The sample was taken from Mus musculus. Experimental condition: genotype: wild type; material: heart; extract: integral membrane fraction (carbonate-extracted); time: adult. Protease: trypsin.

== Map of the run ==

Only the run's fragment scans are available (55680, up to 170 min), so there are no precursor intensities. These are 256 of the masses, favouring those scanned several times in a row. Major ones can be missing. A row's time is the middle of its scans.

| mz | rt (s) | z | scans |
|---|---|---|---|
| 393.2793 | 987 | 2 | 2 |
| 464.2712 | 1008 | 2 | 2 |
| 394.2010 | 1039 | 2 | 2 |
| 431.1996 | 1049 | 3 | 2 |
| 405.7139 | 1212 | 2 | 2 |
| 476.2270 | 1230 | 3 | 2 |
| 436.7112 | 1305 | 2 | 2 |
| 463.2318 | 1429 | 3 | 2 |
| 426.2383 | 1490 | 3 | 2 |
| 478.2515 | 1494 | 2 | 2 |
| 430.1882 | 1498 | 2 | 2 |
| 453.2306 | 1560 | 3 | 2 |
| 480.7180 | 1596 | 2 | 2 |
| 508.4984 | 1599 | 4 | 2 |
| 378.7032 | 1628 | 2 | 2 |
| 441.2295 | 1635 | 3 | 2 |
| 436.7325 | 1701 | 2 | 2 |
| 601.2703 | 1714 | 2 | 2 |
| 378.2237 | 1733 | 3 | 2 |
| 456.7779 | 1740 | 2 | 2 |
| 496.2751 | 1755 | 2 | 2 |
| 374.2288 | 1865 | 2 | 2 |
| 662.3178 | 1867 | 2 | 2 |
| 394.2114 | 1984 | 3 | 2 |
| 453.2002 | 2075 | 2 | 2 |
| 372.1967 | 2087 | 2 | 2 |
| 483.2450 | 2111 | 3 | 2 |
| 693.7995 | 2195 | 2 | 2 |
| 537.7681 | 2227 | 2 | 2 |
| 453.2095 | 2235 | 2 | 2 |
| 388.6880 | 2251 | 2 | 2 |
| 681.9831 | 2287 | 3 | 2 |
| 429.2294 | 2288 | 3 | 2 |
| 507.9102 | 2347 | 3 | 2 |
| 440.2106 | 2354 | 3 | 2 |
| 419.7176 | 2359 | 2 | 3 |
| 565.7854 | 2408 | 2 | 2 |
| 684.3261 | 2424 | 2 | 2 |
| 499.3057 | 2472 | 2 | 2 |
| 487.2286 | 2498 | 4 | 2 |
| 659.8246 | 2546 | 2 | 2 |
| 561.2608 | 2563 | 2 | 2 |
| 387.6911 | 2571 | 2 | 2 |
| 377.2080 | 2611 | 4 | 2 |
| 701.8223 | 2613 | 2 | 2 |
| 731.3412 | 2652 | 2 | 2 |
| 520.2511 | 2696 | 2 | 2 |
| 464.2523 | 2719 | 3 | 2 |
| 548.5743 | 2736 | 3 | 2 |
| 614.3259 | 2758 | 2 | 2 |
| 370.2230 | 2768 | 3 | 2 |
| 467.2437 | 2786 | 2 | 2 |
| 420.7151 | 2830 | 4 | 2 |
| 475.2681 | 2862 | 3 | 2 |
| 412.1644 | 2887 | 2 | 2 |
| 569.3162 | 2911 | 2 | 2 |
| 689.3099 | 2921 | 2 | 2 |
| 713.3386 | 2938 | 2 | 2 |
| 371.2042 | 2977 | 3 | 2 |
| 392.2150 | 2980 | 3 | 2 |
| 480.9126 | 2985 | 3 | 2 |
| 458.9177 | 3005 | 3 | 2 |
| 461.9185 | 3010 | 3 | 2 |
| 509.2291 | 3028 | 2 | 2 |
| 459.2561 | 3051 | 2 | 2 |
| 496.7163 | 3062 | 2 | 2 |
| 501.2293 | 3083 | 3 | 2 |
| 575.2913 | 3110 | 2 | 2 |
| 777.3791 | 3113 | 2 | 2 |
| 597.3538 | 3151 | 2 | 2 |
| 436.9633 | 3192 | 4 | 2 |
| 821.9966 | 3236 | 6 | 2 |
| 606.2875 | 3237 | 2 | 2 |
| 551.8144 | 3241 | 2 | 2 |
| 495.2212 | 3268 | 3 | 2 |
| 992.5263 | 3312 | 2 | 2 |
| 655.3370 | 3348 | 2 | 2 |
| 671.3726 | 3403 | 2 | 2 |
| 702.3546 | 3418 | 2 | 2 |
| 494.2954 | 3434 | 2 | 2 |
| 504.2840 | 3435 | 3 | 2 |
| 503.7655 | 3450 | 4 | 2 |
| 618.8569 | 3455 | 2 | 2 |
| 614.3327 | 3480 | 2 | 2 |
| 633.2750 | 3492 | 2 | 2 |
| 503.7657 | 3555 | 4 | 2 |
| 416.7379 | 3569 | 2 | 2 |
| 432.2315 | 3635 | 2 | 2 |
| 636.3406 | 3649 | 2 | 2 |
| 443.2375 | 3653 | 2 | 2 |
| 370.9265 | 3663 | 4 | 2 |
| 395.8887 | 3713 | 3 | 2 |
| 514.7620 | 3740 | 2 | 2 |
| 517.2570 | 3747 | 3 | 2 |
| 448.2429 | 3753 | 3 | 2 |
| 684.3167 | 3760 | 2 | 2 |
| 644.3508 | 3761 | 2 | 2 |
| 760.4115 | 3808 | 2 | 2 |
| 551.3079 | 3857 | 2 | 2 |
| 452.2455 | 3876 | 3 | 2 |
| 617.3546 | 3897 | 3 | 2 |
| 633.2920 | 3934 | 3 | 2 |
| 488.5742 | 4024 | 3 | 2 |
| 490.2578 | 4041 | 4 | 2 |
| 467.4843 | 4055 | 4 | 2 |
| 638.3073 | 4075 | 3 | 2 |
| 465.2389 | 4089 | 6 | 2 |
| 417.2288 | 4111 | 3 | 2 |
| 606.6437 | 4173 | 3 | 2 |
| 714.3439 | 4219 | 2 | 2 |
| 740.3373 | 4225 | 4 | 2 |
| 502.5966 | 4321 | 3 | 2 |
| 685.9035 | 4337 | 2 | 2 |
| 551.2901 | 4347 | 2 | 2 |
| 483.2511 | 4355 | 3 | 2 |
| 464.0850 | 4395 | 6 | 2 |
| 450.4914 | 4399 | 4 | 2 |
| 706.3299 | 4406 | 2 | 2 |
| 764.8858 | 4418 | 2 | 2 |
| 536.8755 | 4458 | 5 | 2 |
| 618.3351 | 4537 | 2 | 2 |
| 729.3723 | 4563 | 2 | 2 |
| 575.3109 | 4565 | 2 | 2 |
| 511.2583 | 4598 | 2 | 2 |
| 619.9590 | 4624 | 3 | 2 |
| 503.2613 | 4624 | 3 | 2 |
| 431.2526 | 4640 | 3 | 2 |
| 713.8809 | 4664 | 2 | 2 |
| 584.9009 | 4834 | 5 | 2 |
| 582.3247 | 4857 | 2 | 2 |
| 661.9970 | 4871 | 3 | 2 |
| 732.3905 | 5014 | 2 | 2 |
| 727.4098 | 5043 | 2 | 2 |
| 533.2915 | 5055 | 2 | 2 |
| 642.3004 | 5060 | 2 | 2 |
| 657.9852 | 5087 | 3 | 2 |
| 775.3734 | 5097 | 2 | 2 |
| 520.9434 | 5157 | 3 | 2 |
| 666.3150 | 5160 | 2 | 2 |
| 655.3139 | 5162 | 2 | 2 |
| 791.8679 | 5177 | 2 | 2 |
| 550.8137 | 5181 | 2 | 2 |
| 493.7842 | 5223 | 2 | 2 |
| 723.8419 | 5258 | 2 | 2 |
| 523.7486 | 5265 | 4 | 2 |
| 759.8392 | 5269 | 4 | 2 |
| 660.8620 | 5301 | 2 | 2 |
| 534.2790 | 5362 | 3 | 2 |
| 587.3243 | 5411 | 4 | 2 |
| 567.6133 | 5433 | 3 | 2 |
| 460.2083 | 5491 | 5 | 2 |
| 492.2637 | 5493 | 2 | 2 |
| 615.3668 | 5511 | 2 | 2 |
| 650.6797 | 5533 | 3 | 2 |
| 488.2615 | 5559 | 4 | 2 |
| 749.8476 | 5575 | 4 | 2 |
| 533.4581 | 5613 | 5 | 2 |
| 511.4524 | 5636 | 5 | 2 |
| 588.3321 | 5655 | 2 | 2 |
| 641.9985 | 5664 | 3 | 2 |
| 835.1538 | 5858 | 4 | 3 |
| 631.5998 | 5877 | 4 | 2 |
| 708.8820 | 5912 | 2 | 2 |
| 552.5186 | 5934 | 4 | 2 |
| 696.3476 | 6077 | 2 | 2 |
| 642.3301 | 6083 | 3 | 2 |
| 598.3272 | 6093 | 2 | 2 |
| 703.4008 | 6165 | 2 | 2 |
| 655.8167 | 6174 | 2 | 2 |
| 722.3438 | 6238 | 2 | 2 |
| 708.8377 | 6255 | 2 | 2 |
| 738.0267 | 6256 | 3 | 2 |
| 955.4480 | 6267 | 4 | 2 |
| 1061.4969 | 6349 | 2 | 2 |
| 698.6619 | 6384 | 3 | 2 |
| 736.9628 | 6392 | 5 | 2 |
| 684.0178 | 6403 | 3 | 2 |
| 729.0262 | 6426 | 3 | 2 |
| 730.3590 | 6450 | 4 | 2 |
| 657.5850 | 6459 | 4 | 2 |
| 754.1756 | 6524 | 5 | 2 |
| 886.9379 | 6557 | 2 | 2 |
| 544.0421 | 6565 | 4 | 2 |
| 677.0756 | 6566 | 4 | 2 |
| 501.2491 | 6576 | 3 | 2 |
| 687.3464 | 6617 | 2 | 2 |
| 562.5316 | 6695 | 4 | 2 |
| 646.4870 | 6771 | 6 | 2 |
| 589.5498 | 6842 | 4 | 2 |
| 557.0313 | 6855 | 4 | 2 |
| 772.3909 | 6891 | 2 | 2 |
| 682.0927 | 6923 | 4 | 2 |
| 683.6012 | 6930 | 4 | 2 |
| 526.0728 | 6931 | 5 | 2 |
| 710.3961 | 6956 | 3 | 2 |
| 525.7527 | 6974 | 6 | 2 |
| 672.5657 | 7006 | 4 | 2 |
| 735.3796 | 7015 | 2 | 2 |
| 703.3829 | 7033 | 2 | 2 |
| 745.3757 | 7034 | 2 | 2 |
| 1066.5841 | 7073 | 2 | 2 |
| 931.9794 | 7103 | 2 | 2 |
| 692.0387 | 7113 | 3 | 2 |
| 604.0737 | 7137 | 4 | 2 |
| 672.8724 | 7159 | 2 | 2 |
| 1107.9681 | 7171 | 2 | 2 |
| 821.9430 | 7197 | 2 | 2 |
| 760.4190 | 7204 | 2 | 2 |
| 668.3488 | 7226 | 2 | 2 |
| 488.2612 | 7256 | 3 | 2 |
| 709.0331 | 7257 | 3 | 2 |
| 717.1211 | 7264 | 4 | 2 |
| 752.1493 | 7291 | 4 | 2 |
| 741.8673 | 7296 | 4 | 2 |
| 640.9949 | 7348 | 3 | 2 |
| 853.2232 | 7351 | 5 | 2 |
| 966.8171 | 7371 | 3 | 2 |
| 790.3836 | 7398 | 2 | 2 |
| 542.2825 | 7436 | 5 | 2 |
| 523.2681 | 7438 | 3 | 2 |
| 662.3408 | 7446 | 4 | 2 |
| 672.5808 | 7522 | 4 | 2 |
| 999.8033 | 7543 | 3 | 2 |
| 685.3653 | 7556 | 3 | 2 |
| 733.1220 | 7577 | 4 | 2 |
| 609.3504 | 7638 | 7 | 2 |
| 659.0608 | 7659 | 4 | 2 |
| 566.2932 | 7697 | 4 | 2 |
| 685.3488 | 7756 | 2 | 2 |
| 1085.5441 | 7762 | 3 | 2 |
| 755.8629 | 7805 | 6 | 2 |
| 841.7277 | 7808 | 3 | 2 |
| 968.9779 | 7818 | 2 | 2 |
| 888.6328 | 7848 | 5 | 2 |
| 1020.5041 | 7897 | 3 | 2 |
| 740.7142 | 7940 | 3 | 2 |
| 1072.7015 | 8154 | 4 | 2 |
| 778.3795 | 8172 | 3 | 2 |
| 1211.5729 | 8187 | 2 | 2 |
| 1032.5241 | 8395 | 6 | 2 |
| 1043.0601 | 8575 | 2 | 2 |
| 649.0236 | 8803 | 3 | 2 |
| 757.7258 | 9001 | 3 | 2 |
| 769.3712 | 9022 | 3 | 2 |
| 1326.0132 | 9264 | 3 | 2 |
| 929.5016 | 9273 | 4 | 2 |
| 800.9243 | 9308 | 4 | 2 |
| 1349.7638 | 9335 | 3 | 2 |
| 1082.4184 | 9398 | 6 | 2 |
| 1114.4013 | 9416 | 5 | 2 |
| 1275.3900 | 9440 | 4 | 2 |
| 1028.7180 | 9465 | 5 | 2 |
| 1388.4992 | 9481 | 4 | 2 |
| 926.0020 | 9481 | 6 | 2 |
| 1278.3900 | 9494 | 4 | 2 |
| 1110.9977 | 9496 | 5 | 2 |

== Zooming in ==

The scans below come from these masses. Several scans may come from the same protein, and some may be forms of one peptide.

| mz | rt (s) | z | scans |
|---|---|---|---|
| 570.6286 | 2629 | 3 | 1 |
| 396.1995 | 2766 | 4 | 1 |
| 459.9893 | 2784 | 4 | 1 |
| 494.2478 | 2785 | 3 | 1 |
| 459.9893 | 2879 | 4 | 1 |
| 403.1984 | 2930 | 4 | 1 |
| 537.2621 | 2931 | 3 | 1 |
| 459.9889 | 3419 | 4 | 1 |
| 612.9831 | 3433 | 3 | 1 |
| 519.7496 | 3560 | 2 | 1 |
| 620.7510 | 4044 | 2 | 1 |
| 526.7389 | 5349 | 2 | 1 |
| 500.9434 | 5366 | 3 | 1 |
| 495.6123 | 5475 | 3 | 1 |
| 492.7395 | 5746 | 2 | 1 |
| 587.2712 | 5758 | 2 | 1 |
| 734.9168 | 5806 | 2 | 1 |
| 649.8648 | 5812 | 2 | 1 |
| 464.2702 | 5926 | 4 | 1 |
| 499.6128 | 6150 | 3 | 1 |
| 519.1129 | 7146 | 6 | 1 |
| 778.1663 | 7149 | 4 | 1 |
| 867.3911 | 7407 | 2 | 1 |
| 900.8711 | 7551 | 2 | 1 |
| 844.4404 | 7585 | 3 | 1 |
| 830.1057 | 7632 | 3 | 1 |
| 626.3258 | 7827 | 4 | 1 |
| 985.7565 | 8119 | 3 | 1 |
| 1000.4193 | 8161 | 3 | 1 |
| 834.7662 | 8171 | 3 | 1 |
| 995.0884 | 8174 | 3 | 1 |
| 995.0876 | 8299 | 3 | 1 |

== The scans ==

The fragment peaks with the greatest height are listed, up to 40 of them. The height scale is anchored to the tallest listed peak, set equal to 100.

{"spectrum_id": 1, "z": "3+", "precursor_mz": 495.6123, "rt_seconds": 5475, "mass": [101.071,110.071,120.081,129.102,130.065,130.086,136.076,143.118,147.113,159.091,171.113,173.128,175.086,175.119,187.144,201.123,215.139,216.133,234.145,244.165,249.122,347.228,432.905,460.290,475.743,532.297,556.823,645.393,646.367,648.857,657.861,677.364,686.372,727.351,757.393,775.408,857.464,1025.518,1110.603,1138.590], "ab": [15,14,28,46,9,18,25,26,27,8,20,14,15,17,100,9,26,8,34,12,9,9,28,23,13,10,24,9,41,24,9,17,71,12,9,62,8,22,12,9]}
Leading candidate: LGW[+15.9949]VRPDLGQLSK
How sure: 0.90
Protein: NADH dehydrogenase [ubiquinone] 1 alpha subcomplex subunit 8 (Ndufa8, Q9DCJ5)
Labelled peaks: 147.113 y1; 234.145 y2; 347.228 y3; 645.393 y6; 857.464 y8; 556.823 y10++; 657.861 y11++; 686.372 y12++; 171.113 b2; 1138.590 b10; 129.102 y1-H2O; 130.086 y1-NH3; 216.133 y2-H2O; 648.857 y11-H2O++; 677.364 y12-H2O++; 143.118 a2; 1110.603 a10; 101.071 imm(Q); 159.091 imm(W)

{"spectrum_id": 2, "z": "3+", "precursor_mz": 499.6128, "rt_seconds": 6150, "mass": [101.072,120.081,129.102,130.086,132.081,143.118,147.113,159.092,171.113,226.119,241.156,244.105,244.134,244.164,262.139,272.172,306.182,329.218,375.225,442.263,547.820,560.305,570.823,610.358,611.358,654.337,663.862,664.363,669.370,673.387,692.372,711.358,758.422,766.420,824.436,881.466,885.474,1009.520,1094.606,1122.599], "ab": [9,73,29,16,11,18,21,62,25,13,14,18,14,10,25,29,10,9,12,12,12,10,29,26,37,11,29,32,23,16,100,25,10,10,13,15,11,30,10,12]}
Relative to scan 1, this peptide measures about 12.00 Da heavier. Shared peaks include that scan's b2 and y1. Shifted by that mass, divided by the ion's charge: that scan's y11++ to 663.862, y12++ to 692.372.
Leading candidate: LGWVRPDLGQLS[+27.9949]K
How sure: 0.90
Protein: NADH dehydrogenase [ubiquinone] 1 alpha subcomplex subunit 8 (Ndufa8, Q9DCJ5)
Labelled peaks: 147.113 y1; 262.139 y2; 375.225 y3; 560.305 y5; 673.387 y6; 885.474 y8; 570.823 y10++; 663.862 y11++; 692.372 y12++; 171.113 b2; 824.436 b7; 1122.599 b10; 129.102 y1-H2O; 130.086 y1-NH3; 143.118 a2; 1094.606 a10; 101.072 imm(Q); 159.092 imm(W); 664.363 y11++ isotope

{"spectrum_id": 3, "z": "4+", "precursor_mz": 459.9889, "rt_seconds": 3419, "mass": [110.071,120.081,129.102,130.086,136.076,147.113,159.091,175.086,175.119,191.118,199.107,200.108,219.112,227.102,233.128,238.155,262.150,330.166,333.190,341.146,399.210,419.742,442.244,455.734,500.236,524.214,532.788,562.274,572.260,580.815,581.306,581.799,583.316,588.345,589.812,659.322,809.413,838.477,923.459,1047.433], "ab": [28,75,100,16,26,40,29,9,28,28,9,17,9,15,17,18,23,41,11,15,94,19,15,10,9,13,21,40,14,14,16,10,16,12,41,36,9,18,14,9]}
Leading candidate: [+27.9949]-VKTDRPLPENPYHSR
How sure: 0.75
Alternatives: VKT[+27.9949]DRPLPENPYHSR (0.15)
The doubt is over which residue is modified.
Protein: NADH dehydrogenase [ubiquinone] 1 alpha subcomplex subunit 8 (Ndufa8, Q9DCJ5)
Labelled peaks (top candidate): 175.119 y1; 262.150 y2; 399.210 y3; 200.108 y3++; 562.274 y4; 659.322 y5; 330.166 y5++; 500.236 y8++; 838.477 b7; 419.742 b7++; 532.788 b9++; 589.812 b10++; 238.155 b2-H2O; 455.734 prec-NH3++++; 199.107 int(PE-CO); 227.102 int(PE); 341.146 int(PEN); 110.071 imm(H); 136.076 imm(Y)

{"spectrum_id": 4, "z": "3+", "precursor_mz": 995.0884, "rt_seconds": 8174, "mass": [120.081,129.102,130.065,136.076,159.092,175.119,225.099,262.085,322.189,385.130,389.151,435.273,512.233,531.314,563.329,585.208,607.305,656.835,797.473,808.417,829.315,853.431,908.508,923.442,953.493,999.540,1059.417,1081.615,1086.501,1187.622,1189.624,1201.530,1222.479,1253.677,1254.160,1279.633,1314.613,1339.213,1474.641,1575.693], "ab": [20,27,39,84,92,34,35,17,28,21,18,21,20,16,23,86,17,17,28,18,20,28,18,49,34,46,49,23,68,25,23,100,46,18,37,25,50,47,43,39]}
Leading candidate: SHC[+57.0215]AEPFTEYWTC[+57.0215]LDYS[+27.9949]NMQLFR
How sure: 0.90
Protein: NADH dehydrogenase [ubiquinone] 1 alpha subcomplex subunit 8 (Ndufa8, Q9DCJ5)
Labelled peaks: 175.119 y1; 322.189 y2; 435.273 y3; 563.329 y4; 808.417 y6; 923.442 y7; 1086.501 y8; 1201.530 y9; 1314.613 y10; 1474.641 y11; 1575.693 y12; 225.099 b2; 385.130 b3; 585.208 b5; 1059.417 b9; 1222.479 b10; 262.085 int(TC[+57.0215]); 389.151 int(C[+57.0215]LD); 120.081 imm(F); 136.076 imm(Y); 159.092 imm(W)

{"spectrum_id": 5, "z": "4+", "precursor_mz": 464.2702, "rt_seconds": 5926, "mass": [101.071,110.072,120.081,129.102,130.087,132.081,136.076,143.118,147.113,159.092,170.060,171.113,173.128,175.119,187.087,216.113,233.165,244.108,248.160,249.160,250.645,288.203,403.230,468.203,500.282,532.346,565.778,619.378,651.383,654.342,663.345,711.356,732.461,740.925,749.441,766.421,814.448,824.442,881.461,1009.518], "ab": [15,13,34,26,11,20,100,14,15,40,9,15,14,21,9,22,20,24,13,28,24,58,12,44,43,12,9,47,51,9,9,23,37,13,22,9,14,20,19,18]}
Against scan 2, the neutral mass is about 357.24 Da heavier. Shared peaks include scan 2's b2, b7 and y1. Shifted by that mass, divided by the ion's charge: that scan's y2 to 619.378 (y5 here), y3 to 732.461 (y6 here), y10++ to 749.441 (y13++ here).
Leading candidate: LGWVRPDLGQLSK[+57.0215]VTK
How sure: 0.75
Protein: NADH dehydrogenase [ubiquinone] 1 alpha subcomplex subunit 8 (Ndufa8, Q9DCJ5), if the peptide is right
Labelled peaks: 147.113 y1; 248.160 y2; 532.346 y4; 619.378 y5; 732.461 y6; 749.441 y13++; 171.113 b2; 824.442 b7; 129.102 y1-H2O; 130.087 y1-NH3; 740.925 y13-NH3++; 143.118 a2; 101.071 imm(Q); 159.092 imm(W)

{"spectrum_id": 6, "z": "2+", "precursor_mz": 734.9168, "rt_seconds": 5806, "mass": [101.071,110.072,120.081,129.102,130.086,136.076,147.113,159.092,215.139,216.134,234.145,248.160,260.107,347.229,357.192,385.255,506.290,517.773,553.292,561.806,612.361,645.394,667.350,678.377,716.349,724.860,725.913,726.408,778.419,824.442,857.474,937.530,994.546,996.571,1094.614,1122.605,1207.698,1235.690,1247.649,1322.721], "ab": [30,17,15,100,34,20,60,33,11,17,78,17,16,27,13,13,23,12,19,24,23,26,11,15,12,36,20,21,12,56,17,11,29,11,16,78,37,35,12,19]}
Relative to scan 1, the neutral mass is about 16.00 Da lighter. The peaks in common include scan 1's y1, y2, y3, y6 and y8. Moved by the same mass, divided by the ion's charge: scan 1's b10 to 1122.605, y12++ to 678.377.
Leading candidate: LGWVRPDLGQLSK
How sure: 0.99
Protein: NADH dehydrogenase [ubiquinone] 1 alpha subcomplex subunit 8 (Ndufa8, Q9DCJ5)
Labelled peaks: 147.113 y1; 234.145 y2; 347.229 y3; 645.394 y6; 857.474 y8; 678.377 y12++; 357.192 b3; 612.361 b5; 824.442 b7; 937.530 b8; 994.546 b9; 1122.605 b10; 561.806 b10++; 1235.690 b11; 1322.721 b12; 129.102 y1-H2O; 130.086 y1-NH3; 216.134 y2-H2O; 553.292 b10-NH3++; 1094.614 a10; 1207.698 a11; 725.913 prec-H2O++; 726.408 prec-NH3++; 101.071 imm(Q); 159.092 imm(W)

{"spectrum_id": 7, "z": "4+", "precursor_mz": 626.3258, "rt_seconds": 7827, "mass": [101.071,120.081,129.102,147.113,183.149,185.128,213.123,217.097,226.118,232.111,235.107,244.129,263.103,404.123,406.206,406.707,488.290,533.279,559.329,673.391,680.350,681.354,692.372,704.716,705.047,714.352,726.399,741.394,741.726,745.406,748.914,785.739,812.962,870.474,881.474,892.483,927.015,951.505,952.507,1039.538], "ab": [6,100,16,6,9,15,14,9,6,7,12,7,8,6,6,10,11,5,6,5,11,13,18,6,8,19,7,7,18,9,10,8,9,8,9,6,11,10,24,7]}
Relative to scan 2, the neutral mass is about 1005.46 Da heavier. Recurring here: that scan's y1, y6 and y12++.
Leading candidate: FDQC[+57.0215]VLDKLGWVRPDLGQLS[+27.9949]K
How sure: 0.90
Protein: NADH dehydrogenase [ubiquinone] 1 alpha subcomplex subunit 8 (Ndufa8, Q9DCJ5)
Labelled peaks: 147.113 y1; 673.391 y6; 692.372 y12++; 748.914 y13++; 812.962 y14++; 870.474 y15++; 927.015 y16++; 704.716 y18+++; 785.739 y20+++; 263.103 b2; 129.102 y1-H2O; 244.129 y2-H2O; 235.107 a2; 404.123 int(DQC[+57.0215]); 101.071 imm(Q); 120.081 imm(F); 705.047 y18+++ isotope

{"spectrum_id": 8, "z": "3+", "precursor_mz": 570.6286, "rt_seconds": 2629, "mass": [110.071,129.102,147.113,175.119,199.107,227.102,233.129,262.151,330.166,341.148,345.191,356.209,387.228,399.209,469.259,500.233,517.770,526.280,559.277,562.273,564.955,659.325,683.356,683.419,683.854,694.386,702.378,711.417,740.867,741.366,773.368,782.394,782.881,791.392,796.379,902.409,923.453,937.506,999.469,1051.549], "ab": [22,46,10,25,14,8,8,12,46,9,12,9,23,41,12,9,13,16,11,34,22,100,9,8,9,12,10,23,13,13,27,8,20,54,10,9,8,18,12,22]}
Leading candidate: KTDRPLPENPYHSR
How sure: 0.99
Protein: NADH dehydrogenase [ubiquinone] 1 alpha subcomplex subunit 8 (Ndufa8, Q9DCJ5)
Labelled peaks: 175.119 y1; 262.151 y2; 399.209 y3; 562.273 y4; 659.325 y5; 330.166 y5++; 773.368 y6; 902.409 y7; 999.469 y8; 500.233 y8++; 683.356 y11++; 740.867 y12++; 791.392 y13++; 711.417 b6; 356.209 b6++; 937.506 b8; 469.259 b8++; 1051.549 b9; 526.280 b9++; 782.881 y13-NH3++; 694.386 b6-NH3; 517.770 b9-NH3++; 683.419 a6; 564.955 prec-NH3+++; 199.107 int(PE-CO); 227.102 int(PE); 341.148 int(PEN); 110.071 imm(H); 683.854 y11++ isotope; 741.366 y12++ isotope

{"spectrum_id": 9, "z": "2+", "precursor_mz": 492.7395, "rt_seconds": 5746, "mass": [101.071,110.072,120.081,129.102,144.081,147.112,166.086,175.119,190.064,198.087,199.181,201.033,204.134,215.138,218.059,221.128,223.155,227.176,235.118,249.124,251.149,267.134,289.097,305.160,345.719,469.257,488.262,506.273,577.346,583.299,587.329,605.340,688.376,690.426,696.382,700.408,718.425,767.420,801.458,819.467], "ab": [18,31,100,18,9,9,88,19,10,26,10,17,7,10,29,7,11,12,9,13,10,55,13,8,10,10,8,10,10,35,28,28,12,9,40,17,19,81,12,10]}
Leading candidate: GC[+57.0215]ALNFFR
How sure: 0.99
Protein: NADH dehydrogenase [ubiquinone] 1 alpha subcomplex subunit 8 (Ndufa8, Q9DCJ5)
Labelled peaks: 175.119 y1; 469.257 y3; 583.299 y4; 696.382 y5; 767.420 y6; 218.059 b2; 289.097 b3; 305.160 y2-NH3; 190.064 a2; 120.081 imm(F)

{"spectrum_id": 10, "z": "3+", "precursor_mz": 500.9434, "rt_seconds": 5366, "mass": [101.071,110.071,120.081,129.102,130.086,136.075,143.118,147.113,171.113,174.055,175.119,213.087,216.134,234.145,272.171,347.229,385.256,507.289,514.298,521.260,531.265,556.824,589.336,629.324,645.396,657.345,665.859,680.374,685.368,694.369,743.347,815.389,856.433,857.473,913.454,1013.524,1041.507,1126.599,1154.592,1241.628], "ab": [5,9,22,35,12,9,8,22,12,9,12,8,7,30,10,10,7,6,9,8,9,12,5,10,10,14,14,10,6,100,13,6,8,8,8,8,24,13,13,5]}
Against scan 6, this peptide measures about 31.99 Da heavier. Shared peaks include that scan's y1, y2, y3, y6 and y8. Shifted by that mass, divided by the ion's charge: that scan's b7 to 856.433, b10 to 1154.592, y12++ to 694.369.
Leading candidate: LGW[+31.9898]VRPDLGQLSK
How sure: 0.90
Protein: NADH dehydrogenase [ubiquinone] 1 alpha subcomplex subunit 8 (Ndufa8, Q9DCJ5)
Labelled peaks: 147.113 y1; 234.145 y2; 347.229 y3; 645.396 y6; 857.473 y8; 507.289 y9++; 556.824 y10++; 665.859 y11++; 694.369 y12++; 171.113 b2; 856.433 b7; 1154.592 b10; 129.102 y1-H2O; 130.086 y1-NH3; 216.134 y2-H2O; 514.298 y5-H2O; 657.345 y11-NH3++; 685.368 y12-H2O++; 143.118 a2; 1126.599 a10; 213.087 int(PD); 531.265 int(GW[+31.9898]VR); 101.071 imm(Q)

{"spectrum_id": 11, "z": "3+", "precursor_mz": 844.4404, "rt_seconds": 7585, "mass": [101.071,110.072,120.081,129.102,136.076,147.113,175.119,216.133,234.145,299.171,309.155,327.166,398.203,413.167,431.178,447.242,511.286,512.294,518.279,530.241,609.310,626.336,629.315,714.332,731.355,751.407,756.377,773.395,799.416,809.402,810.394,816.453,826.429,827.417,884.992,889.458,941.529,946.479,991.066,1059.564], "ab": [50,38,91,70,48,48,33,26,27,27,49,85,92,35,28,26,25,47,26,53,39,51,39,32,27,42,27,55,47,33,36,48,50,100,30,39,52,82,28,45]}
Leading candidate: FDQC[+57.0215]VLDK[+57.0215]LGWVRPDLGQLSK
How sure: 0.30
Alternatives: FDQC[+57.0215]VLDKLGWVRPD[+57.0215]LGQLSK (0.05)
The doubt is over which residue is modified.
Protein: NADH dehydrogenase [ubiquinone] 1 alpha subcomplex subunit 8 (Ndufa8, Q9DCJ5), if the peptide is right
Labelled peaks (top candidate): 147.113 y1; 234.145 y2; 884.992 y15++; 941.529 y16++; 991.066 y17++; 129.102 y1-H2O; 216.133 y2-H2O; 101.071 imm(Q); 120.081 imm(F)

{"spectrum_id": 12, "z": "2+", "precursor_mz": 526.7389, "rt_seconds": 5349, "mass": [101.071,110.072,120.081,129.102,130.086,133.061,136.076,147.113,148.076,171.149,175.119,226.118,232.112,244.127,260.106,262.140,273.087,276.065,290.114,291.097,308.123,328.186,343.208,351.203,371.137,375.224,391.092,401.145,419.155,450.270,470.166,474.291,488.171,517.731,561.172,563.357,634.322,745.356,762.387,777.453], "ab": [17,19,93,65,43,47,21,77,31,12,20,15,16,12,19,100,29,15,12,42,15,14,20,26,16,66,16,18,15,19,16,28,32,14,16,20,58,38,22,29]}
Leading candidate: [+27.9949]-FDQC[+57.0215]VLDK
How sure: 0.85
Protein: NADH dehydrogenase [ubiquinone] 1 alpha subcomplex subunit 8 (Ndufa8, Q9DCJ5)
Labelled peaks: 147.113 y1; 262.140 y2; 375.224 y3; 474.291 y4; 634.322 y5; 762.387 y6; 291.097 b2; 419.155 b3; 129.102 y1-H2O; 130.086 y1-NH3; 244.127 y2-H2O; 745.356 y6-NH3; 273.087 b2-H2O; 401.145 b3-H2O; 561.172 b4-H2O; 148.076 a1; 517.731 prec-H2O++; 232.112 int(C[+57.0215]V-CO); 260.106 int(C[+57.0215]V); 328.186 int(VLD); 101.071 imm(Q); 120.081 imm(F)

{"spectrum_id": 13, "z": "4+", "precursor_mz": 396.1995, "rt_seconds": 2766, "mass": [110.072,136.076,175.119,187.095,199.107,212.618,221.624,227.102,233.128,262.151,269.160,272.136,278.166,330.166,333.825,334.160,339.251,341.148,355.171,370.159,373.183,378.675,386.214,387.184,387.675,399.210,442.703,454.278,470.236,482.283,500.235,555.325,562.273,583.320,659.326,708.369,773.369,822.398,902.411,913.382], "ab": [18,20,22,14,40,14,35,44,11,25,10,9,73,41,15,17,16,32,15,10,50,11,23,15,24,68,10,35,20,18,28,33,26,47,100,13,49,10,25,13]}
Relative to scan 8, the neutral mass is about 128.10 Da lighter. The peaks in common include that scan's y2, y3, y4, y5, y5++, y6, y7 and y8++. Shifted by that mass: scan 8's b6 to 583.320 (b5 here).
Leading candidate: TDRPLPENPYHSR
How sure: 0.99
Protein: NADH dehydrogenase [ubiquinone] 1 alpha subcomplex subunit 8 (Ndufa8, Q9DCJ5)
Labelled peaks: 175.119 y1; 262.151 y2; 399.210 y3; 562.273 y4; 659.326 y5; 330.166 y5++; 773.369 y6; 387.184 y6++; 902.411 y7; 500.235 y8++; 333.825 y8+++; 373.183 b3; 187.095 b3++; 470.236 b4; 583.320 b5; 378.675 y6-NH3++; 442.703 y7-H2O++; 355.171 b3-H2O; 555.325 a5; 199.107 int(PE-CO); 227.102 int(PE); 272.136 int(DR); 341.148 int(PEN); 110.072 imm(H); 136.076 imm(Y); 334.160 y8+++ isotope

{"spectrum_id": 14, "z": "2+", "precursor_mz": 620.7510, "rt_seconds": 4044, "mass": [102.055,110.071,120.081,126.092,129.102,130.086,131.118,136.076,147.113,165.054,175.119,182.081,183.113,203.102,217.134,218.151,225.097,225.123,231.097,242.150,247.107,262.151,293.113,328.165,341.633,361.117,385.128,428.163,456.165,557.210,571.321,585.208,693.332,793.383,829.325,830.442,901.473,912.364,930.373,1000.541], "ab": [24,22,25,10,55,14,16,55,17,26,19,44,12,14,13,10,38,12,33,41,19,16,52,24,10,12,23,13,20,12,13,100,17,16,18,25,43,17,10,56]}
Against scan 4, this peptide measures about 1742.76 Da lighter. Shared peaks include scan 4's b2, b3 and b5.
Leading candidate: SHC[+57.0215]AEPFTEY
How sure: 0.99
Protein: NADH dehydrogenase [ubiquinone] 1 alpha subcomplex subunit 8 (Ndufa8, Q9DCJ5)
Labelled peaks: 182.081 y1; 225.097 b2; 385.128 b3; 456.165 b4; 585.208 b5; 341.633 b6++; 829.325 b7; 930.373 b8; 293.113 y2-H2O; 912.364 b8-H2O; 557.210 a5; 203.102 int(TE-CO); 231.097 int(TE); 361.117 int(C[+57.0215]AE); 102.055 imm(E); 110.071 imm(H); 120.081 imm(F); 136.076 imm(Y)

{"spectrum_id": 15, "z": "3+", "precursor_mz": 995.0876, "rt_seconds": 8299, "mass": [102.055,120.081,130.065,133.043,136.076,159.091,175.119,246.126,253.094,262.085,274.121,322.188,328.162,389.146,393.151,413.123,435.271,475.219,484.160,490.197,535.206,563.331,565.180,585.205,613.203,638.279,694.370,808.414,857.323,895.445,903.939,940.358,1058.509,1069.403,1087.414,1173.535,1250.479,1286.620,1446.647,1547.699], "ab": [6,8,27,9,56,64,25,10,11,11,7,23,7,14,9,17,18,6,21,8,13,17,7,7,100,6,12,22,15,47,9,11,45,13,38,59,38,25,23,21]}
Same precursor as scan 4, but 2 min later. A modification may sit on another residue here, which would move the fragments between the two sites. Recurring here: scan 4's y1, y2, y3, y4 and y6.
Leading candidate: [+27.9949]-SHC[+57.0215]AEPFTEYWTC[+57.0215]LDYSNMQLFR
How sure: 0.55
Alternatives: S[+27.9949]HC[+57.0215]AEPFTEYWTC[+57.0215]LDYSNMQLFR (0.30)
The doubt is over which residue is modified.
Protein: NADH dehydrogenase [ubiquinone] 1 alpha subcomplex subunit 8 (Ndufa8, Q9DCJ5)
Labelled peaks (top candidate): 175.119 y1; 322.188 y2; 435.271 y3; 563.331 y4; 694.370 y5; 808.414 y6; 895.445 y7; 1058.509 y8; 1173.535 y9; 1286.620 y10; 1446.647 y11; 1547.699 y12; 253.094 b2; 413.123 b3; 484.160 b4; 613.203 b5; 857.323 b7; 1087.414 b9; 1250.479 b10; 940.358 b8-H2O; 1069.403 b9-H2O; 535.206 b9-H2O++; 585.205 a5; 246.126 int(C[+57.0215]L-CO); 262.085 int(TC[+57.0215]); 274.121 int(C[+57.0215]L); 389.146 int(C[+57.0215]LD); 475.219 int(EPFT); 490.197 int(TC[+57.0215]LD); 638.279 int(PFTEY); 102.055 imm(E); 120.081 imm(F); 133.043 imm(C(cam)); 136.076 imm(Y); 159.091 imm(W)

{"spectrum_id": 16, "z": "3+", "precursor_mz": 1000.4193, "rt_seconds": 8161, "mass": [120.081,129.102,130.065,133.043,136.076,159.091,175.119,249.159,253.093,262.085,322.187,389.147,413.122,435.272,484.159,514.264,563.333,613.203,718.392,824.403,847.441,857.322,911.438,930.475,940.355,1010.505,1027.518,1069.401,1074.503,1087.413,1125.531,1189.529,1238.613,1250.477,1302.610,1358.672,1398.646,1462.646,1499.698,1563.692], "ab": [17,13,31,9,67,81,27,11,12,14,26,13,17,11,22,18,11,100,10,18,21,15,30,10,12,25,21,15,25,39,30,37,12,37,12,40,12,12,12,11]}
Compared with scan 4, this peptide measures about 15.99 Da heavier. The peaks in common include scan 4's y1, y2, y3 and y4. Moved by the same mass: that scan's y6 to 824.403.
Leading candidate: [+27.9949]-SHC[+57.0215]AEPFTEYWTC[+57.0215]LDYSNM[+15.9949]QLFR
How sure: 0.65
Alternatives: S[+27.9949]HC[+57.0215]AEPFTEYWTC[+57.0215]LDYSNM[+15.9949]QLFR (0.20)
The doubt is over which residue is modified.
Protein: NADH dehydrogenase [ubiquinone] 1 alpha subcomplex subunit 8 (Ndufa8, Q9DCJ5)
Labelled peaks (top candidate): 175.119 y1; 322.187 y2; 435.272 y3; 563.333 y4; 824.403 y6; 911.438 y7; 1074.503 y8; 1189.529 y9; 1302.610 y10; 1462.646 y11; 1563.692 y12; 253.093 b2; 413.122 b3; 484.159 b4; 613.203 b5; 857.322 b7; 1087.413 b9; 1250.477 b10; 847.441 y7-CH4SO; 1010.505 y8-CH4SO; 1125.531 y9-CH4SO; 1238.613 y10-CH4SO; 1398.646 y11-CH4SO; 1499.698 y12-CH4SO; 940.355 b8-H2O; 1069.401 b9-H2O; 262.085 int(TC[+57.0215]); 389.147 int(C[+57.0215]LD); 120.081 imm(F); 133.043 imm(C(cam)); 136.076 imm(Y); 159.091 imm(W)

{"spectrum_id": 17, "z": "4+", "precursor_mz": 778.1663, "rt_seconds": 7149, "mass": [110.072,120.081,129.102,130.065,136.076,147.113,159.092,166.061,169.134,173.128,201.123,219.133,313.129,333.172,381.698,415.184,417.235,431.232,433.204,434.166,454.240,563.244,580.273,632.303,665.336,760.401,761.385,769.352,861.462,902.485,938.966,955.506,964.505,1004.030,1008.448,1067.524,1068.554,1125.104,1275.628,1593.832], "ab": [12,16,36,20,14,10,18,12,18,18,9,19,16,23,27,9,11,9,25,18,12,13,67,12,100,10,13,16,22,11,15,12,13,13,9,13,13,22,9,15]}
Leading candidate: ARPEPNPVIEGDLKPAKHGTRFFFWTV
How sure: 0.90
Protein: NADH dehydrogenase [ubiquinone] 1 alpha subcomplex subunit 8 (Ndufa8, Q9DCJ5)
Labelled peaks: 219.133 y2; 1593.832 y13; 1068.554 y18++; 1125.104 y19++; 760.401 y26++++; 454.240 b4; 665.336 b6; 333.172 b6++; 381.698 b7++; 861.462 b8; 431.232 b8++; 1275.628 b12; 902.485 b24+++; 964.505 b25+++; 201.123 y2-H2O; 415.184 int(IEGD); 110.072 imm(H); 120.081 imm(F); 159.092 imm(W)

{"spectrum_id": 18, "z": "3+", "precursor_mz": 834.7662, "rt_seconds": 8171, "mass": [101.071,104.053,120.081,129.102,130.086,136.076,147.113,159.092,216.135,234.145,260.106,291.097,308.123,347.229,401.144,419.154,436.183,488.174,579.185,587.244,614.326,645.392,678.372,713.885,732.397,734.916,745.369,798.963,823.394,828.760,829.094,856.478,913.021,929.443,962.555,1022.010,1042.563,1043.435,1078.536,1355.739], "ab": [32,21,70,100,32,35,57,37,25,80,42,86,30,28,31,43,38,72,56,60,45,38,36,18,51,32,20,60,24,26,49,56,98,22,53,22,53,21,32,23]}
Against scan 12, this peptide measures about 1449.81 Da heavier. Shared peaks include that scan's b2, b3 and y1.
Leading candidate: [+27.9949]-FDQC[+57.0215]VLDKLGWVRPDLGQLSK
How sure: 0.80
Protein: NADH dehydrogenase [ubiquinone] 1 alpha subcomplex subunit 8 (Ndufa8, Q9DCJ5), if the peptide is right
Labelled peaks: 147.113 y1; 234.145 y2; 347.229 y3; 645.392 y6; 1355.739 y12; 678.372 y12++; 734.916 y13++; 798.963 y14++; 856.478 y15++; 913.021 y16++; 962.555 y17++; 1042.563 y18++; 291.097 b2; 419.154 b3; 579.185 b4; 745.369 b12++; 929.443 b15++; 1078.536 b18++; 129.102 y1-H2O; 130.086 y1-NH3; 216.135 y2-H2O; 401.144 b3-H2O; 828.760 prec-H2O+++; 829.094 prec-NH3+++; 260.106 int(C[+57.0215]V); 101.071 imm(Q); 120.081 imm(F); 159.092 imm(W)

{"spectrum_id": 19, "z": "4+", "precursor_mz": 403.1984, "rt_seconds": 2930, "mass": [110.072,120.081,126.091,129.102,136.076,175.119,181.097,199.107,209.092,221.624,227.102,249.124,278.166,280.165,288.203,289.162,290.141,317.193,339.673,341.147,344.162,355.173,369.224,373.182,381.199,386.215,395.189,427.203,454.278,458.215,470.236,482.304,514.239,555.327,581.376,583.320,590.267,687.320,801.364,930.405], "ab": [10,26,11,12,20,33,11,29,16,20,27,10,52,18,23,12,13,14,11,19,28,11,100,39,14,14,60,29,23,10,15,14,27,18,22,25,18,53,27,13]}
Relative to scan 13, this peptide measures about 28.00 Da heavier. Shared peaks include that scan's b3, b4, b5 and y1. Moved by the same mass, divided by the ion's charge: scan 13's y3 to 427.203, y4 to 590.267, y5 to 687.320, y5++ to 344.162, y6 to 801.364.
Leading candidate: TDRPLPENPYHS[+27.9949]R
How sure: 0.90
Protein: NADH dehydrogenase [ubiquinone] 1 alpha subcomplex subunit 8 (Ndufa8, Q9DCJ5)
Labelled peaks: 175.119 y1; 427.203 y3; 590.267 y4; 687.320 y5; 344.162 y5++; 801.364 y6; 930.405 y7; 373.182 b3; 470.236 b4; 583.320 b5; 355.173 b3-H2O; 555.327 a5; 341.147 int(PEN); 110.072 imm(H); 136.076 imm(Y)

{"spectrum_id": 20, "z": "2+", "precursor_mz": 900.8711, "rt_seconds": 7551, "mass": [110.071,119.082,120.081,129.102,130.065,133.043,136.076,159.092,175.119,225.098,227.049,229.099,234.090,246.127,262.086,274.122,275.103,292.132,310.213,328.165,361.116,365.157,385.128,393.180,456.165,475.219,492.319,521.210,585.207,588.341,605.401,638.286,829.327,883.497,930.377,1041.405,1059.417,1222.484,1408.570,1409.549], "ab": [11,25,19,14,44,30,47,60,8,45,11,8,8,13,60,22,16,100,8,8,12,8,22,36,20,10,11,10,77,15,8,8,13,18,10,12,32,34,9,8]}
Compared with scan 14, this peptide measures about 560.24 Da heavier. The peaks in common include scan 14's b2, b3, b4, b5, b7 and b8.
Leading candidate: SHC[+57.0215]AEPFTEYWTC[+57.0215]L
How sure: 0.99
Protein: NADH dehydrogenase [ubiquinone] 1 alpha subcomplex subunit 8 (Ndufa8, Q9DCJ5)
Labelled peaks: 292.132 y2; 393.180 y3; 225.098 b2; 385.128 b3; 456.165 b4; 585.207 b5; 829.327 b7; 930.377 b8; 1059.417 b9; 1222.484 b10; 1408.570 b11; 274.122 y2-H2O; 1041.405 b9-H2O; 521.210 b9-H2O++; 234.090 int(TC[+57.0215]-CO); 262.086 int(TC[+57.0215]); 361.116 int(C[+57.0215]AE); 475.219 int(EPFT); 638.286 int(PFTEY); 110.071 imm(H); 120.081 imm(F); 133.043 imm(C(cam)); 136.076 imm(Y); 159.092 imm(W)

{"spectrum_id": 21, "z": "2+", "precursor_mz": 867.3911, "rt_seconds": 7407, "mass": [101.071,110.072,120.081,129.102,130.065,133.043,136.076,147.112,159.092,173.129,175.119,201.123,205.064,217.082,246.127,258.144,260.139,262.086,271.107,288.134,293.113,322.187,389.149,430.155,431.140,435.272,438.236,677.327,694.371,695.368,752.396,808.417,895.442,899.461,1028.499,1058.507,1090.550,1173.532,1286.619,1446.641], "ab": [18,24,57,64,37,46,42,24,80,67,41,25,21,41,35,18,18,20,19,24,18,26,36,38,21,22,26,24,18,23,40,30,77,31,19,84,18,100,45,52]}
Compared with scan 4, the neutral mass is about 1249.48 Da lighter. Shared peaks include scan 4's y1, y2, y3 and y6.
Leading candidate: WTC[+57.0215]LDYSNMQLFR
How sure: 0.99
Protein: NADH dehydrogenase [ubiquinone] 1 alpha subcomplex subunit 8 (Ndufa8, Q9DCJ5)
Labelled peaks: 175.119 y1; 322.187 y2; 435.272 y3; 694.371 y5; 808.417 y6; 895.442 y7; 1058.507 y8; 1173.532 y9; 1286.619 y10; 1446.641 y11; 288.134 b2; 430.155 b3-H2O; 260.139 a2; 262.086 int(TC[+57.0215]); 389.149 int(C[+57.0215]LD); 101.071 imm(Q); 120.081 imm(F); 133.043 imm(C(cam)); 136.076 imm(Y); 159.092 imm(W)

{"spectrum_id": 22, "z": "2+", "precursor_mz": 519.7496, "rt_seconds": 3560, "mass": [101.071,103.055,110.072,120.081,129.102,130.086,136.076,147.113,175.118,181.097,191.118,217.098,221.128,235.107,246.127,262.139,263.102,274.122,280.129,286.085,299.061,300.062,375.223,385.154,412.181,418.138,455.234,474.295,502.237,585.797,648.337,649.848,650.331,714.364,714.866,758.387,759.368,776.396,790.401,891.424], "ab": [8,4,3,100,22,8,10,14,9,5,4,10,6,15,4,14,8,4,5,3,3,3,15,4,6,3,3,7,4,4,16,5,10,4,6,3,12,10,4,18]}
Against scan 12, this peptide measures about 13.98 Da lighter. The peaks in common include that scan's y1, y2, y3 and y4.
Leading candidate: FDQC[+71.0371]VLDK
How sure: 0.90
Protein: NADH dehydrogenase [ubiquinone] 1 alpha subcomplex subunit 8 (Ndufa8, Q9DCJ5)
Labelled peaks: 147.113 y1; 262.139 y2; 375.223 y3; 474.295 y4; 648.337 y5; 776.396 y6; 891.424 y7; 263.102 b2; 129.102 y1-H2O; 130.086 y1-NH3; 758.387 y6-H2O; 759.368 y6-NH3; 235.107 a2; 246.127 int(C[+71.0371]V-CO); 274.122 int(C[+71.0371]V); 418.138 int(DQC[+71.0371]); 101.071 imm(Q); 120.081 imm(F)

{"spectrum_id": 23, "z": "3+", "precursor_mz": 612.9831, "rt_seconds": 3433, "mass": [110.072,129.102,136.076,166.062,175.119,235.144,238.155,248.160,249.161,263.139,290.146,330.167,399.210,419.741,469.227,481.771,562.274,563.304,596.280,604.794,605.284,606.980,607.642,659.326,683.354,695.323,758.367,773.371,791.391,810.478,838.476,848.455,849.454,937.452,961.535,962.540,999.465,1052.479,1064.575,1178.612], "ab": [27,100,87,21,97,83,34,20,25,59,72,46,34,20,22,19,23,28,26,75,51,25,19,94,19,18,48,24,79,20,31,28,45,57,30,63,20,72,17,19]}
Against scan 8, the neutral mass is about 127.06 Da heavier. Recurring here: that scan's y3, y4, y5, y5++, y6, y8, y11++ and y13++. Moved by the same mass, divided by the ion's charge: scan 8's b6 to 838.476 (b7 here), b6++ to 419.741 (b7++ here), b8 to 1064.575 (b9 here), b9 to 1178.612 (b10 here).
Leading candidate: [+27.9949]-VKTDRPLPENPYHSR
How sure: 0.75
Alternatives: VK[+27.9949]TDRPLPENPYHSR (0.10)
The doubt is over which residue is modified.
Protein: NADH dehydrogenase [ubiquinone] 1 alpha subcomplex subunit 8 (Ndufa8, Q9DCJ5)
Labelled peaks (top candidate): 175.119 y1; 399.210 y3; 562.274 y4; 659.326 y5; 330.167 y5++; 773.371 y6; 999.465 y8; 683.354 y11++; 791.391 y13++; 838.476 b7; 419.741 b7++; 1064.575 b9; 1178.612 b10; 238.155 b2-H2O; 810.478 a7; 606.980 prec-H2O+++; 110.072 imm(H); 136.076 imm(Y)

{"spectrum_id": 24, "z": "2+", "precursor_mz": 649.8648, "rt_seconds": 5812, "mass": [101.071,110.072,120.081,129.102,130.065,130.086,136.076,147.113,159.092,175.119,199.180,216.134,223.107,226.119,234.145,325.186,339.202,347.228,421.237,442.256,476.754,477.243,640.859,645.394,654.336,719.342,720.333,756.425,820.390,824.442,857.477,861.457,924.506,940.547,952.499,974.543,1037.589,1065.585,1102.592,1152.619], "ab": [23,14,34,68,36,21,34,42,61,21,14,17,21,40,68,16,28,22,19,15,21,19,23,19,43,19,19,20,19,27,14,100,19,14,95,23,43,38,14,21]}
Relative to scan 6, the neutral mass is about 170.10 Da lighter. Shared peaks include that scan's y1, y2, y3, y6 and y8. Shifted by that mass, divided by the ion's charge: scan 6's b5 to 442.256 (b3 here), b7 to 654.336 (b5 here), b9 to 824.442 (b7 here), b10 to 952.499 (b8 here), b10++ to 476.754 (b8++ here).
Leading candidate: WVRPDLGQLSK
How sure: 0.99
Protein: NADH dehydrogenase [ubiquinone] 1 alpha subcomplex subunit 8 (Ndufa8, Q9DCJ5)
Labelled peaks: 147.113 y1; 234.145 y2; 347.228 y3; 645.394 y6; 857.477 y8; 442.256 b3; 654.336 b5; 824.442 b7; 952.499 b8; 476.754 b8++; 1065.585 b9; 1152.619 b10; 129.102 y1-H2O; 130.086 y1-NH3; 216.134 y2-H2O; 924.506 a8; 1037.589 a9; 640.859 prec-H2O++; 101.071 imm(Q); 159.092 imm(W)

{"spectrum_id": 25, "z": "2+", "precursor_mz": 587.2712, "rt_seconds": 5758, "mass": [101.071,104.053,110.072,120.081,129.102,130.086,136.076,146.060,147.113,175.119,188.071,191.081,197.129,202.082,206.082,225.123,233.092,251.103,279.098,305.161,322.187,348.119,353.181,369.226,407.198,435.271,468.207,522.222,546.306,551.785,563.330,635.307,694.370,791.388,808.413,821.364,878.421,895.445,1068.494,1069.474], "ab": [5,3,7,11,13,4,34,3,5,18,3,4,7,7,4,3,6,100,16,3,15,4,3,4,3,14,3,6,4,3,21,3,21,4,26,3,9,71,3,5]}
Relative to scan 21, the neutral mass is about 560.24 Da lighter. The peaks in common include that scan's y1, y2, y3, y5, y6 and y7.
Leading candidate: DYSNMQLFR
How sure: 0.99
Protein: NADH dehydrogenase [ubiquinone] 1 alpha subcomplex subunit 8 (Ndufa8, Q9DCJ5)
Labelled peaks: 175.119 y1; 322.187 y2; 435.271 y3; 563.330 y4; 694.370 y5; 808.413 y6; 895.445 y7; 279.098 b2; 305.161 y2-NH3; 546.306 y4-NH3; 791.388 y6-NH3; 878.421 y7-NH3; 348.119 b3-H2O; 251.103 a2; 202.082 int(SN); 101.071 imm(Q); 104.053 imm(M); 120.081 imm(F); 136.076 imm(Y)

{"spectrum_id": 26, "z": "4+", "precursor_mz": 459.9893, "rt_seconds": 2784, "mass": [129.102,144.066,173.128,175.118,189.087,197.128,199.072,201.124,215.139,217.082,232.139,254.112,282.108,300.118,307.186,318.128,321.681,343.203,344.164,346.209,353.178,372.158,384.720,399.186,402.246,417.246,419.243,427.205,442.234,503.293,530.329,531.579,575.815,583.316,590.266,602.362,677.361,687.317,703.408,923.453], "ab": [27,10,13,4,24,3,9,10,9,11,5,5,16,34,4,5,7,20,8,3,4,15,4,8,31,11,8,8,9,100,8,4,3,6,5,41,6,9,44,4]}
Leading candidate: VKTDRPLPENPYHS[+27.9949]R
How sure: 0.40
Protein: NADH dehydrogenase [ubiquinone] 1 alpha subcomplex subunit 8 (Ndufa8, Q9DCJ5), if the peptide is right
Labelled peaks: 175.118 y1; 427.205 y3; 590.266 y4; 687.317 y5; 344.164 y5++; 575.815 b10++; 583.316 b5-NH3

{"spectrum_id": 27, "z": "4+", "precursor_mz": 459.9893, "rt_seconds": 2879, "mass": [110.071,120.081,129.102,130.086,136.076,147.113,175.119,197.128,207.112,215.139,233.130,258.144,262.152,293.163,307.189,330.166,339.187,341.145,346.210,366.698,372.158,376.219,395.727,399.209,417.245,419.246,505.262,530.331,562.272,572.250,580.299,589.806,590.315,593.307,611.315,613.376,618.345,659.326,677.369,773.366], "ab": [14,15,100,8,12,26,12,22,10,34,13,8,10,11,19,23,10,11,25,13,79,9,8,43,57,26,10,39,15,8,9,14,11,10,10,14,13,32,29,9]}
Leading candidate: [+27.9949]-VKTDRPLPENPYHSR
How sure: 0.30
Alternatives: VKT[+27.9949]DRPLPENPYHSR (0.05)
The doubt is over which residue is modified.
Protein: NADH dehydrogenase [ubiquinone] 1 alpha subcomplex subunit 8 (Ndufa8, Q9DCJ5), if the peptide is right
Labelled peaks (top candidate): 175.119 y1; 262.152 y2; 399.209 y3; 562.272 y4; 659.326 y5; 330.166 y5++; 773.366 y6; 589.806 b10++; 611.315 b5-NH3; 341.145 int(PEN); 110.071 imm(H); 136.076 imm(Y)

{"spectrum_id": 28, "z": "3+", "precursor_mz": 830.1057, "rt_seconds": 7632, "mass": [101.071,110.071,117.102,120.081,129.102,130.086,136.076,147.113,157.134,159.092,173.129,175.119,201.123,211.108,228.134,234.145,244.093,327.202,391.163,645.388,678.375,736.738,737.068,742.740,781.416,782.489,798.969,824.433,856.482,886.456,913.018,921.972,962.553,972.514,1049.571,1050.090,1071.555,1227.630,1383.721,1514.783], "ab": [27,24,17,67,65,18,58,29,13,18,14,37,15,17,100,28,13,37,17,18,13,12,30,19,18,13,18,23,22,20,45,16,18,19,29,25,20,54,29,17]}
Compared with scan 6, this peptide measures about 1019.48 Da heavier. Recurring here: that scan's y1, y2, y6 and y12++. Moved by the same mass, divided by the ion's charge: scan 6's b10++ to 1071.555 (b18++ here).
Leading candidate: FDQC[+71.0371]VLDKLGWVRPDLGQLSK
How sure: 0.90
Protein: NADH dehydrogenase [ubiquinone] 1 alpha subcomplex subunit 8 (Ndufa8, Q9DCJ5)
Labelled peaks: 147.113 y1; 234.145 y2; 645.388 y6; 678.375 y12++; 798.969 y14++; 856.482 y15++; 913.018 y16++; 962.553 y17++; 1049.571 y18++; 742.740 y19+++; 391.163 b3; 1071.555 b18++; 129.102 y1-H2O; 130.086 y1-NH3; 824.433 prec-NH3+++; 101.071 imm(Q); 120.081 imm(F); 159.092 imm(W)

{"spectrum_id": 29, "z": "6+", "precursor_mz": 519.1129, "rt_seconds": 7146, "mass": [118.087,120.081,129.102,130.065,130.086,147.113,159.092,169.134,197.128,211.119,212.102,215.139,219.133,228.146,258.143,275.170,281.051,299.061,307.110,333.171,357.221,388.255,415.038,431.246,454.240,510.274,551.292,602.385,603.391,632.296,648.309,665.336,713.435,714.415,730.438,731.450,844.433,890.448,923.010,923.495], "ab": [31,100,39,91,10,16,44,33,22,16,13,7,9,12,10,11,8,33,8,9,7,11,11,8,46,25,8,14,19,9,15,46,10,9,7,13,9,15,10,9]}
The same neutral mass as scan 17, in a different charge state and at about the same time. The peaks in common include scan 17's b4, b6, b6++ and y2.
Leading candidate: ARPEPNPVIEGDLKPAKHGTRFFFWTV
How sure: 0.60
Protein: NADH dehydrogenase [ubiquinone] 1 alpha subcomplex subunit 8 (Ndufa8, Q9DCJ5), if the peptide is right
Labelled peaks: 118.087 y1; 219.133 y2; 228.146 b2; 454.240 b4; 551.292 b5; 665.336 b6; 333.171 b6++; 211.119 b2-NH3; 648.309 b6-NH3; 844.433 b8-NH3; 169.134 int(PV-CO); 197.128 int(PV); 212.102 int(PN); 120.081 imm(F); 159.092 imm(W)

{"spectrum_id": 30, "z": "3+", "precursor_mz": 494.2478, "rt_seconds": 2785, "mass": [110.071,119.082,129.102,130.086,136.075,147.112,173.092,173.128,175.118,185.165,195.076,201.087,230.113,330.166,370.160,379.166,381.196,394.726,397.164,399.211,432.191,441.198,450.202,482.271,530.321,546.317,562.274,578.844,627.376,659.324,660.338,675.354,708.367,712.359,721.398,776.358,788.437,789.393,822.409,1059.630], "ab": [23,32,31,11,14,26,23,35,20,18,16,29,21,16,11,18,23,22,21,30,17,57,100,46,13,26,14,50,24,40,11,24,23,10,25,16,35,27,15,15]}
Against scan 13, the neutral mass is about 101.05 Da lighter. Shared peaks include scan 13's y1, y3, y4, y5 and y5++. Shifted by that mass: that scan's b5 to 482.271 (b4 here).
Leading candidate: DRPLPENPYHSR
How sure: 0.99
Protein: NADH dehydrogenase [ubiquinone] 1 alpha subcomplex subunit 8 (Ndufa8, Q9DCJ5)
Labelled peaks: 175.118 y1; 399.211 y3; 562.274 y4; 659.324 y5; 330.166 y5++; 482.271 b4; 708.367 b6; 822.409 b7; 381.196 y3-H2O; 110.071 imm(H); 136.075 imm(Y)

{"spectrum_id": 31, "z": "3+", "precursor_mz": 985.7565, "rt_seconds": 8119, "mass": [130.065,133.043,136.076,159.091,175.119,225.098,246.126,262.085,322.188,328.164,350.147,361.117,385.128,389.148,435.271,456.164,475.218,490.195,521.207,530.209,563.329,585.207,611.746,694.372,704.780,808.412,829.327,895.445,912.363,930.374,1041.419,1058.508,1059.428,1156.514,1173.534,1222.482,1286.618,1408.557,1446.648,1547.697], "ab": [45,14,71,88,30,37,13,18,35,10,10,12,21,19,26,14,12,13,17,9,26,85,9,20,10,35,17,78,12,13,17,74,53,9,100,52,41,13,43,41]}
Relative to scan 4, this peptide measures about 28.00 Da lighter. Shared peaks include scan 4's b3, b5, b10, y1, y2, y3, y4 and y6. Shifted by that mass: that scan's y7 to 895.445, y8 to 1058.508, y9 to 1173.534, y10 to 1286.618, y11 to 1446.648.
Leading candidate: SHC[+57.0215]AEPFTEYWTC[+57.0215]LDYSNMQLFR
How sure: 0.99
Protein: NADH dehydrogenase [ubiquinone] 1 alpha subcomplex subunit 8 (Ndufa8, Q9DCJ5)
Labelled peaks: 175.119 y1; 322.188 y2; 435.271 y3; 563.329 y4; 694.372 y5; 808.412 y6; 895.445 y7; 1058.508 y8; 1173.534 y9; 1286.618 y10; 1446.648 y11; 1547.697 y12; 225.098 b2; 385.128 b3; 456.164 b4; 585.207 b5; 829.327 b7; 930.374 b8; 530.209 b9++; 1222.482 b10; 611.746 b10++; 1408.557 b11; 704.780 b11++; 1156.514 y9-NH3; 912.363 b8-H2O; 521.207 b9-H2O++; 262.085 int(TC[+57.0215]); 350.147 int(YW); 361.117 int(C[+57.0215]AE); 389.148 int(C[+57.0215]LD); 475.218 int(EPFT); 490.195 int(TC[+57.0215]LD); 133.043 imm(C(cam)); 136.076 imm(Y); 159.091 imm(W)

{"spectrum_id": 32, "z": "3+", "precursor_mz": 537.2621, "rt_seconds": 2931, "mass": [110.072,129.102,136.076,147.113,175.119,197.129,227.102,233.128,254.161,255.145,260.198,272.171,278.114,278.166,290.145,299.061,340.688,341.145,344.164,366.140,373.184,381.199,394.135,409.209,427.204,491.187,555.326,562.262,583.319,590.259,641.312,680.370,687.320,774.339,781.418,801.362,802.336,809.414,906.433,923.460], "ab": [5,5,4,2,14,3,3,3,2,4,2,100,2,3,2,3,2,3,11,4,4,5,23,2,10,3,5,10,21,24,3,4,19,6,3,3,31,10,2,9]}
The same neutral mass as scan 19, at another charge and at about the same time. Shared peaks include that scan's b3, b5, y1, y3, y5, y5++ and y6.
Leading candidate: TDRPLPENPYHS[+27.9949]R
How sure: 0.90
Protein: NADH dehydrogenase [ubiquinone] 1 alpha subcomplex subunit 8 (Ndufa8, Q9DCJ5)
Labelled peaks: 175.119 y1; 290.145 y2; 427.204 y3; 687.320 y5; 344.164 y5++; 801.362 y6; 373.184 b3; 583.319 b5; 680.370 b6; 340.688 b6++; 809.414 b7; 923.460 b8; 562.262 y9-NH3++; 906.433 b8-NH3; 555.326 a5; 781.418 a7; 227.102 int(PE); 254.161 int(RP); 341.145 int(PEN); 110.072 imm(H); 136.076 imm(Y)

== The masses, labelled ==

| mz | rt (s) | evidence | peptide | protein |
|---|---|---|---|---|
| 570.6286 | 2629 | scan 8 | KTDRPLPENPYHSR | Ndufa8 |
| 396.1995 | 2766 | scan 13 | TDRPLPENPYHSR | Ndufa8 |
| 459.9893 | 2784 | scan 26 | VKTDRPLPENPYHS[+27.9949]R (only a guess) | Ndufa8, if the peptide is right |
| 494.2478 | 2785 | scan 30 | DRPLPENPYHSR | Ndufa8 |
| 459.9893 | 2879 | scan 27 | [+27.9949]-VKTDRPLPENPYHSR (only a guess) | Ndufa8, if the peptide is right |
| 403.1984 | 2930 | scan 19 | TDRPLPENPYHS[+27.9949]R | Ndufa8 |
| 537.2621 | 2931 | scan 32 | TDRPLPENPYHS[+27.9949]R | Ndufa8 |
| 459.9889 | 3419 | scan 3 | [+27.9949]-VKTDRPLPENPYHSR (site uncertain) | Ndufa8 |
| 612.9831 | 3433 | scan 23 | [+27.9949]-VKTDRPLPENPYHSR (site uncertain) | Ndufa8 |
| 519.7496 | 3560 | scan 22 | FDQC[+71.0371]VLDK | Ndufa8 |
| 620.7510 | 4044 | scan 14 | SHC[+57.0215]AEPFTEY | Ndufa8 |
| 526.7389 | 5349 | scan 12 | [+27.9949]-FDQC[+57.0215]VLDK | Ndufa8 |
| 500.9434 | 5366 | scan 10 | LGW[+31.9898]VRPDLGQLSK | Ndufa8 |
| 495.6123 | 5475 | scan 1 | LGW[+15.9949]VRPDLGQLSK | Ndufa8 |
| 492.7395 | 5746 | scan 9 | GC[+57.0215]ALNFFR | Ndufa8 |
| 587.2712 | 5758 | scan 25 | DYSNMQLFR | Ndufa8 |
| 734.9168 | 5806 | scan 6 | LGWVRPDLGQLSK | Ndufa8 |
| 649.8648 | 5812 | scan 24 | WVRPDLGQLSK | Ndufa8 |
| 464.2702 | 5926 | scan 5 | LGWVRPDLGQLSK[+57.0215]VTK (uncertain) | Ndufa8, if the peptide is right |
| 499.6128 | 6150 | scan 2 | LGWVRPDLGQLS[+27.9949]K | Ndufa8 |
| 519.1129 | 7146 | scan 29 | ARPEPNPVIEGDLKPAKHGTRFFFWTV (uncertain) | Ndufa8, if the peptide is right |
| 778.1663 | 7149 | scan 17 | ARPEPNPVIEGDLKPAKHGTRFFFWTV | Ndufa8 |
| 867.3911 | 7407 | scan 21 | WTC[+57.0215]LDYSNMQLFR | Ndufa8 |
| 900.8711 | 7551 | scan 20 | SHC[+57.0215]AEPFTEYWTC[+57.0215]L | Ndufa8 |
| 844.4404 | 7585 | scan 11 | FDQC[+57.0215]VLDK[+57.0215]LGWVRPDLGQLSK (only a guess) | Ndufa8, if the peptide is right |
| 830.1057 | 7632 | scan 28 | FDQC[+71.0371]VLDKLGWVRPDLGQLSK | Ndufa8 |
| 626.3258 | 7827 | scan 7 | FDQC[+57.0215]VLDKLGWVRPDLGQLS[+27.9949]K | Ndufa8 |
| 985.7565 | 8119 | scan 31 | SHC[+57.0215]AEPFTEYWTC[+57.0215]LDYSNMQLFR | Ndufa8 |
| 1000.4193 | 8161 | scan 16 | [+27.9949]-SHC[+57.0215]AEPFTEYWTC[+57.0215]LDYSNM[+15.9949]QLFR (site uncertain) | Ndufa8 |
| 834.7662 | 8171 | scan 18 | [+27.9949]-FDQC[+57.0215]VLDKLGWVRPDLGQLSK (uncertain) | Ndufa8, if the peptide is right |
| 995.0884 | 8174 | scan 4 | SHC[+57.0215]AEPFTEYWTC[+57.0215]LDYS[+27.9949]NMQLFR | Ndufa8 |
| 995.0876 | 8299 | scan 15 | [+27.9949]-SHC[+57.0215]AEPFTEYWTC[+57.0215]LDYSNMQLFR (site uncertain) | Ndufa8 |

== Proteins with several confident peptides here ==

- Scans 1, 2, 3, 4, 6, 7, 8, 9, 10, 12, 13, 14, 15, 16, 17, 19, 20, 21, 22, 23, 24, 25, 28, 30, 31 and 32: 15 peptides of NADH dehydrogenase [ubiquinone] 1 alpha subcomplex subunit 8 (Ndufa8, Q9DCJ5). These scans cover residues 65-72, 76-98, 107-127 and 131-172 of its 172 residues. Scans 5, 11, 18, 26, 27 and 29 may belong here too.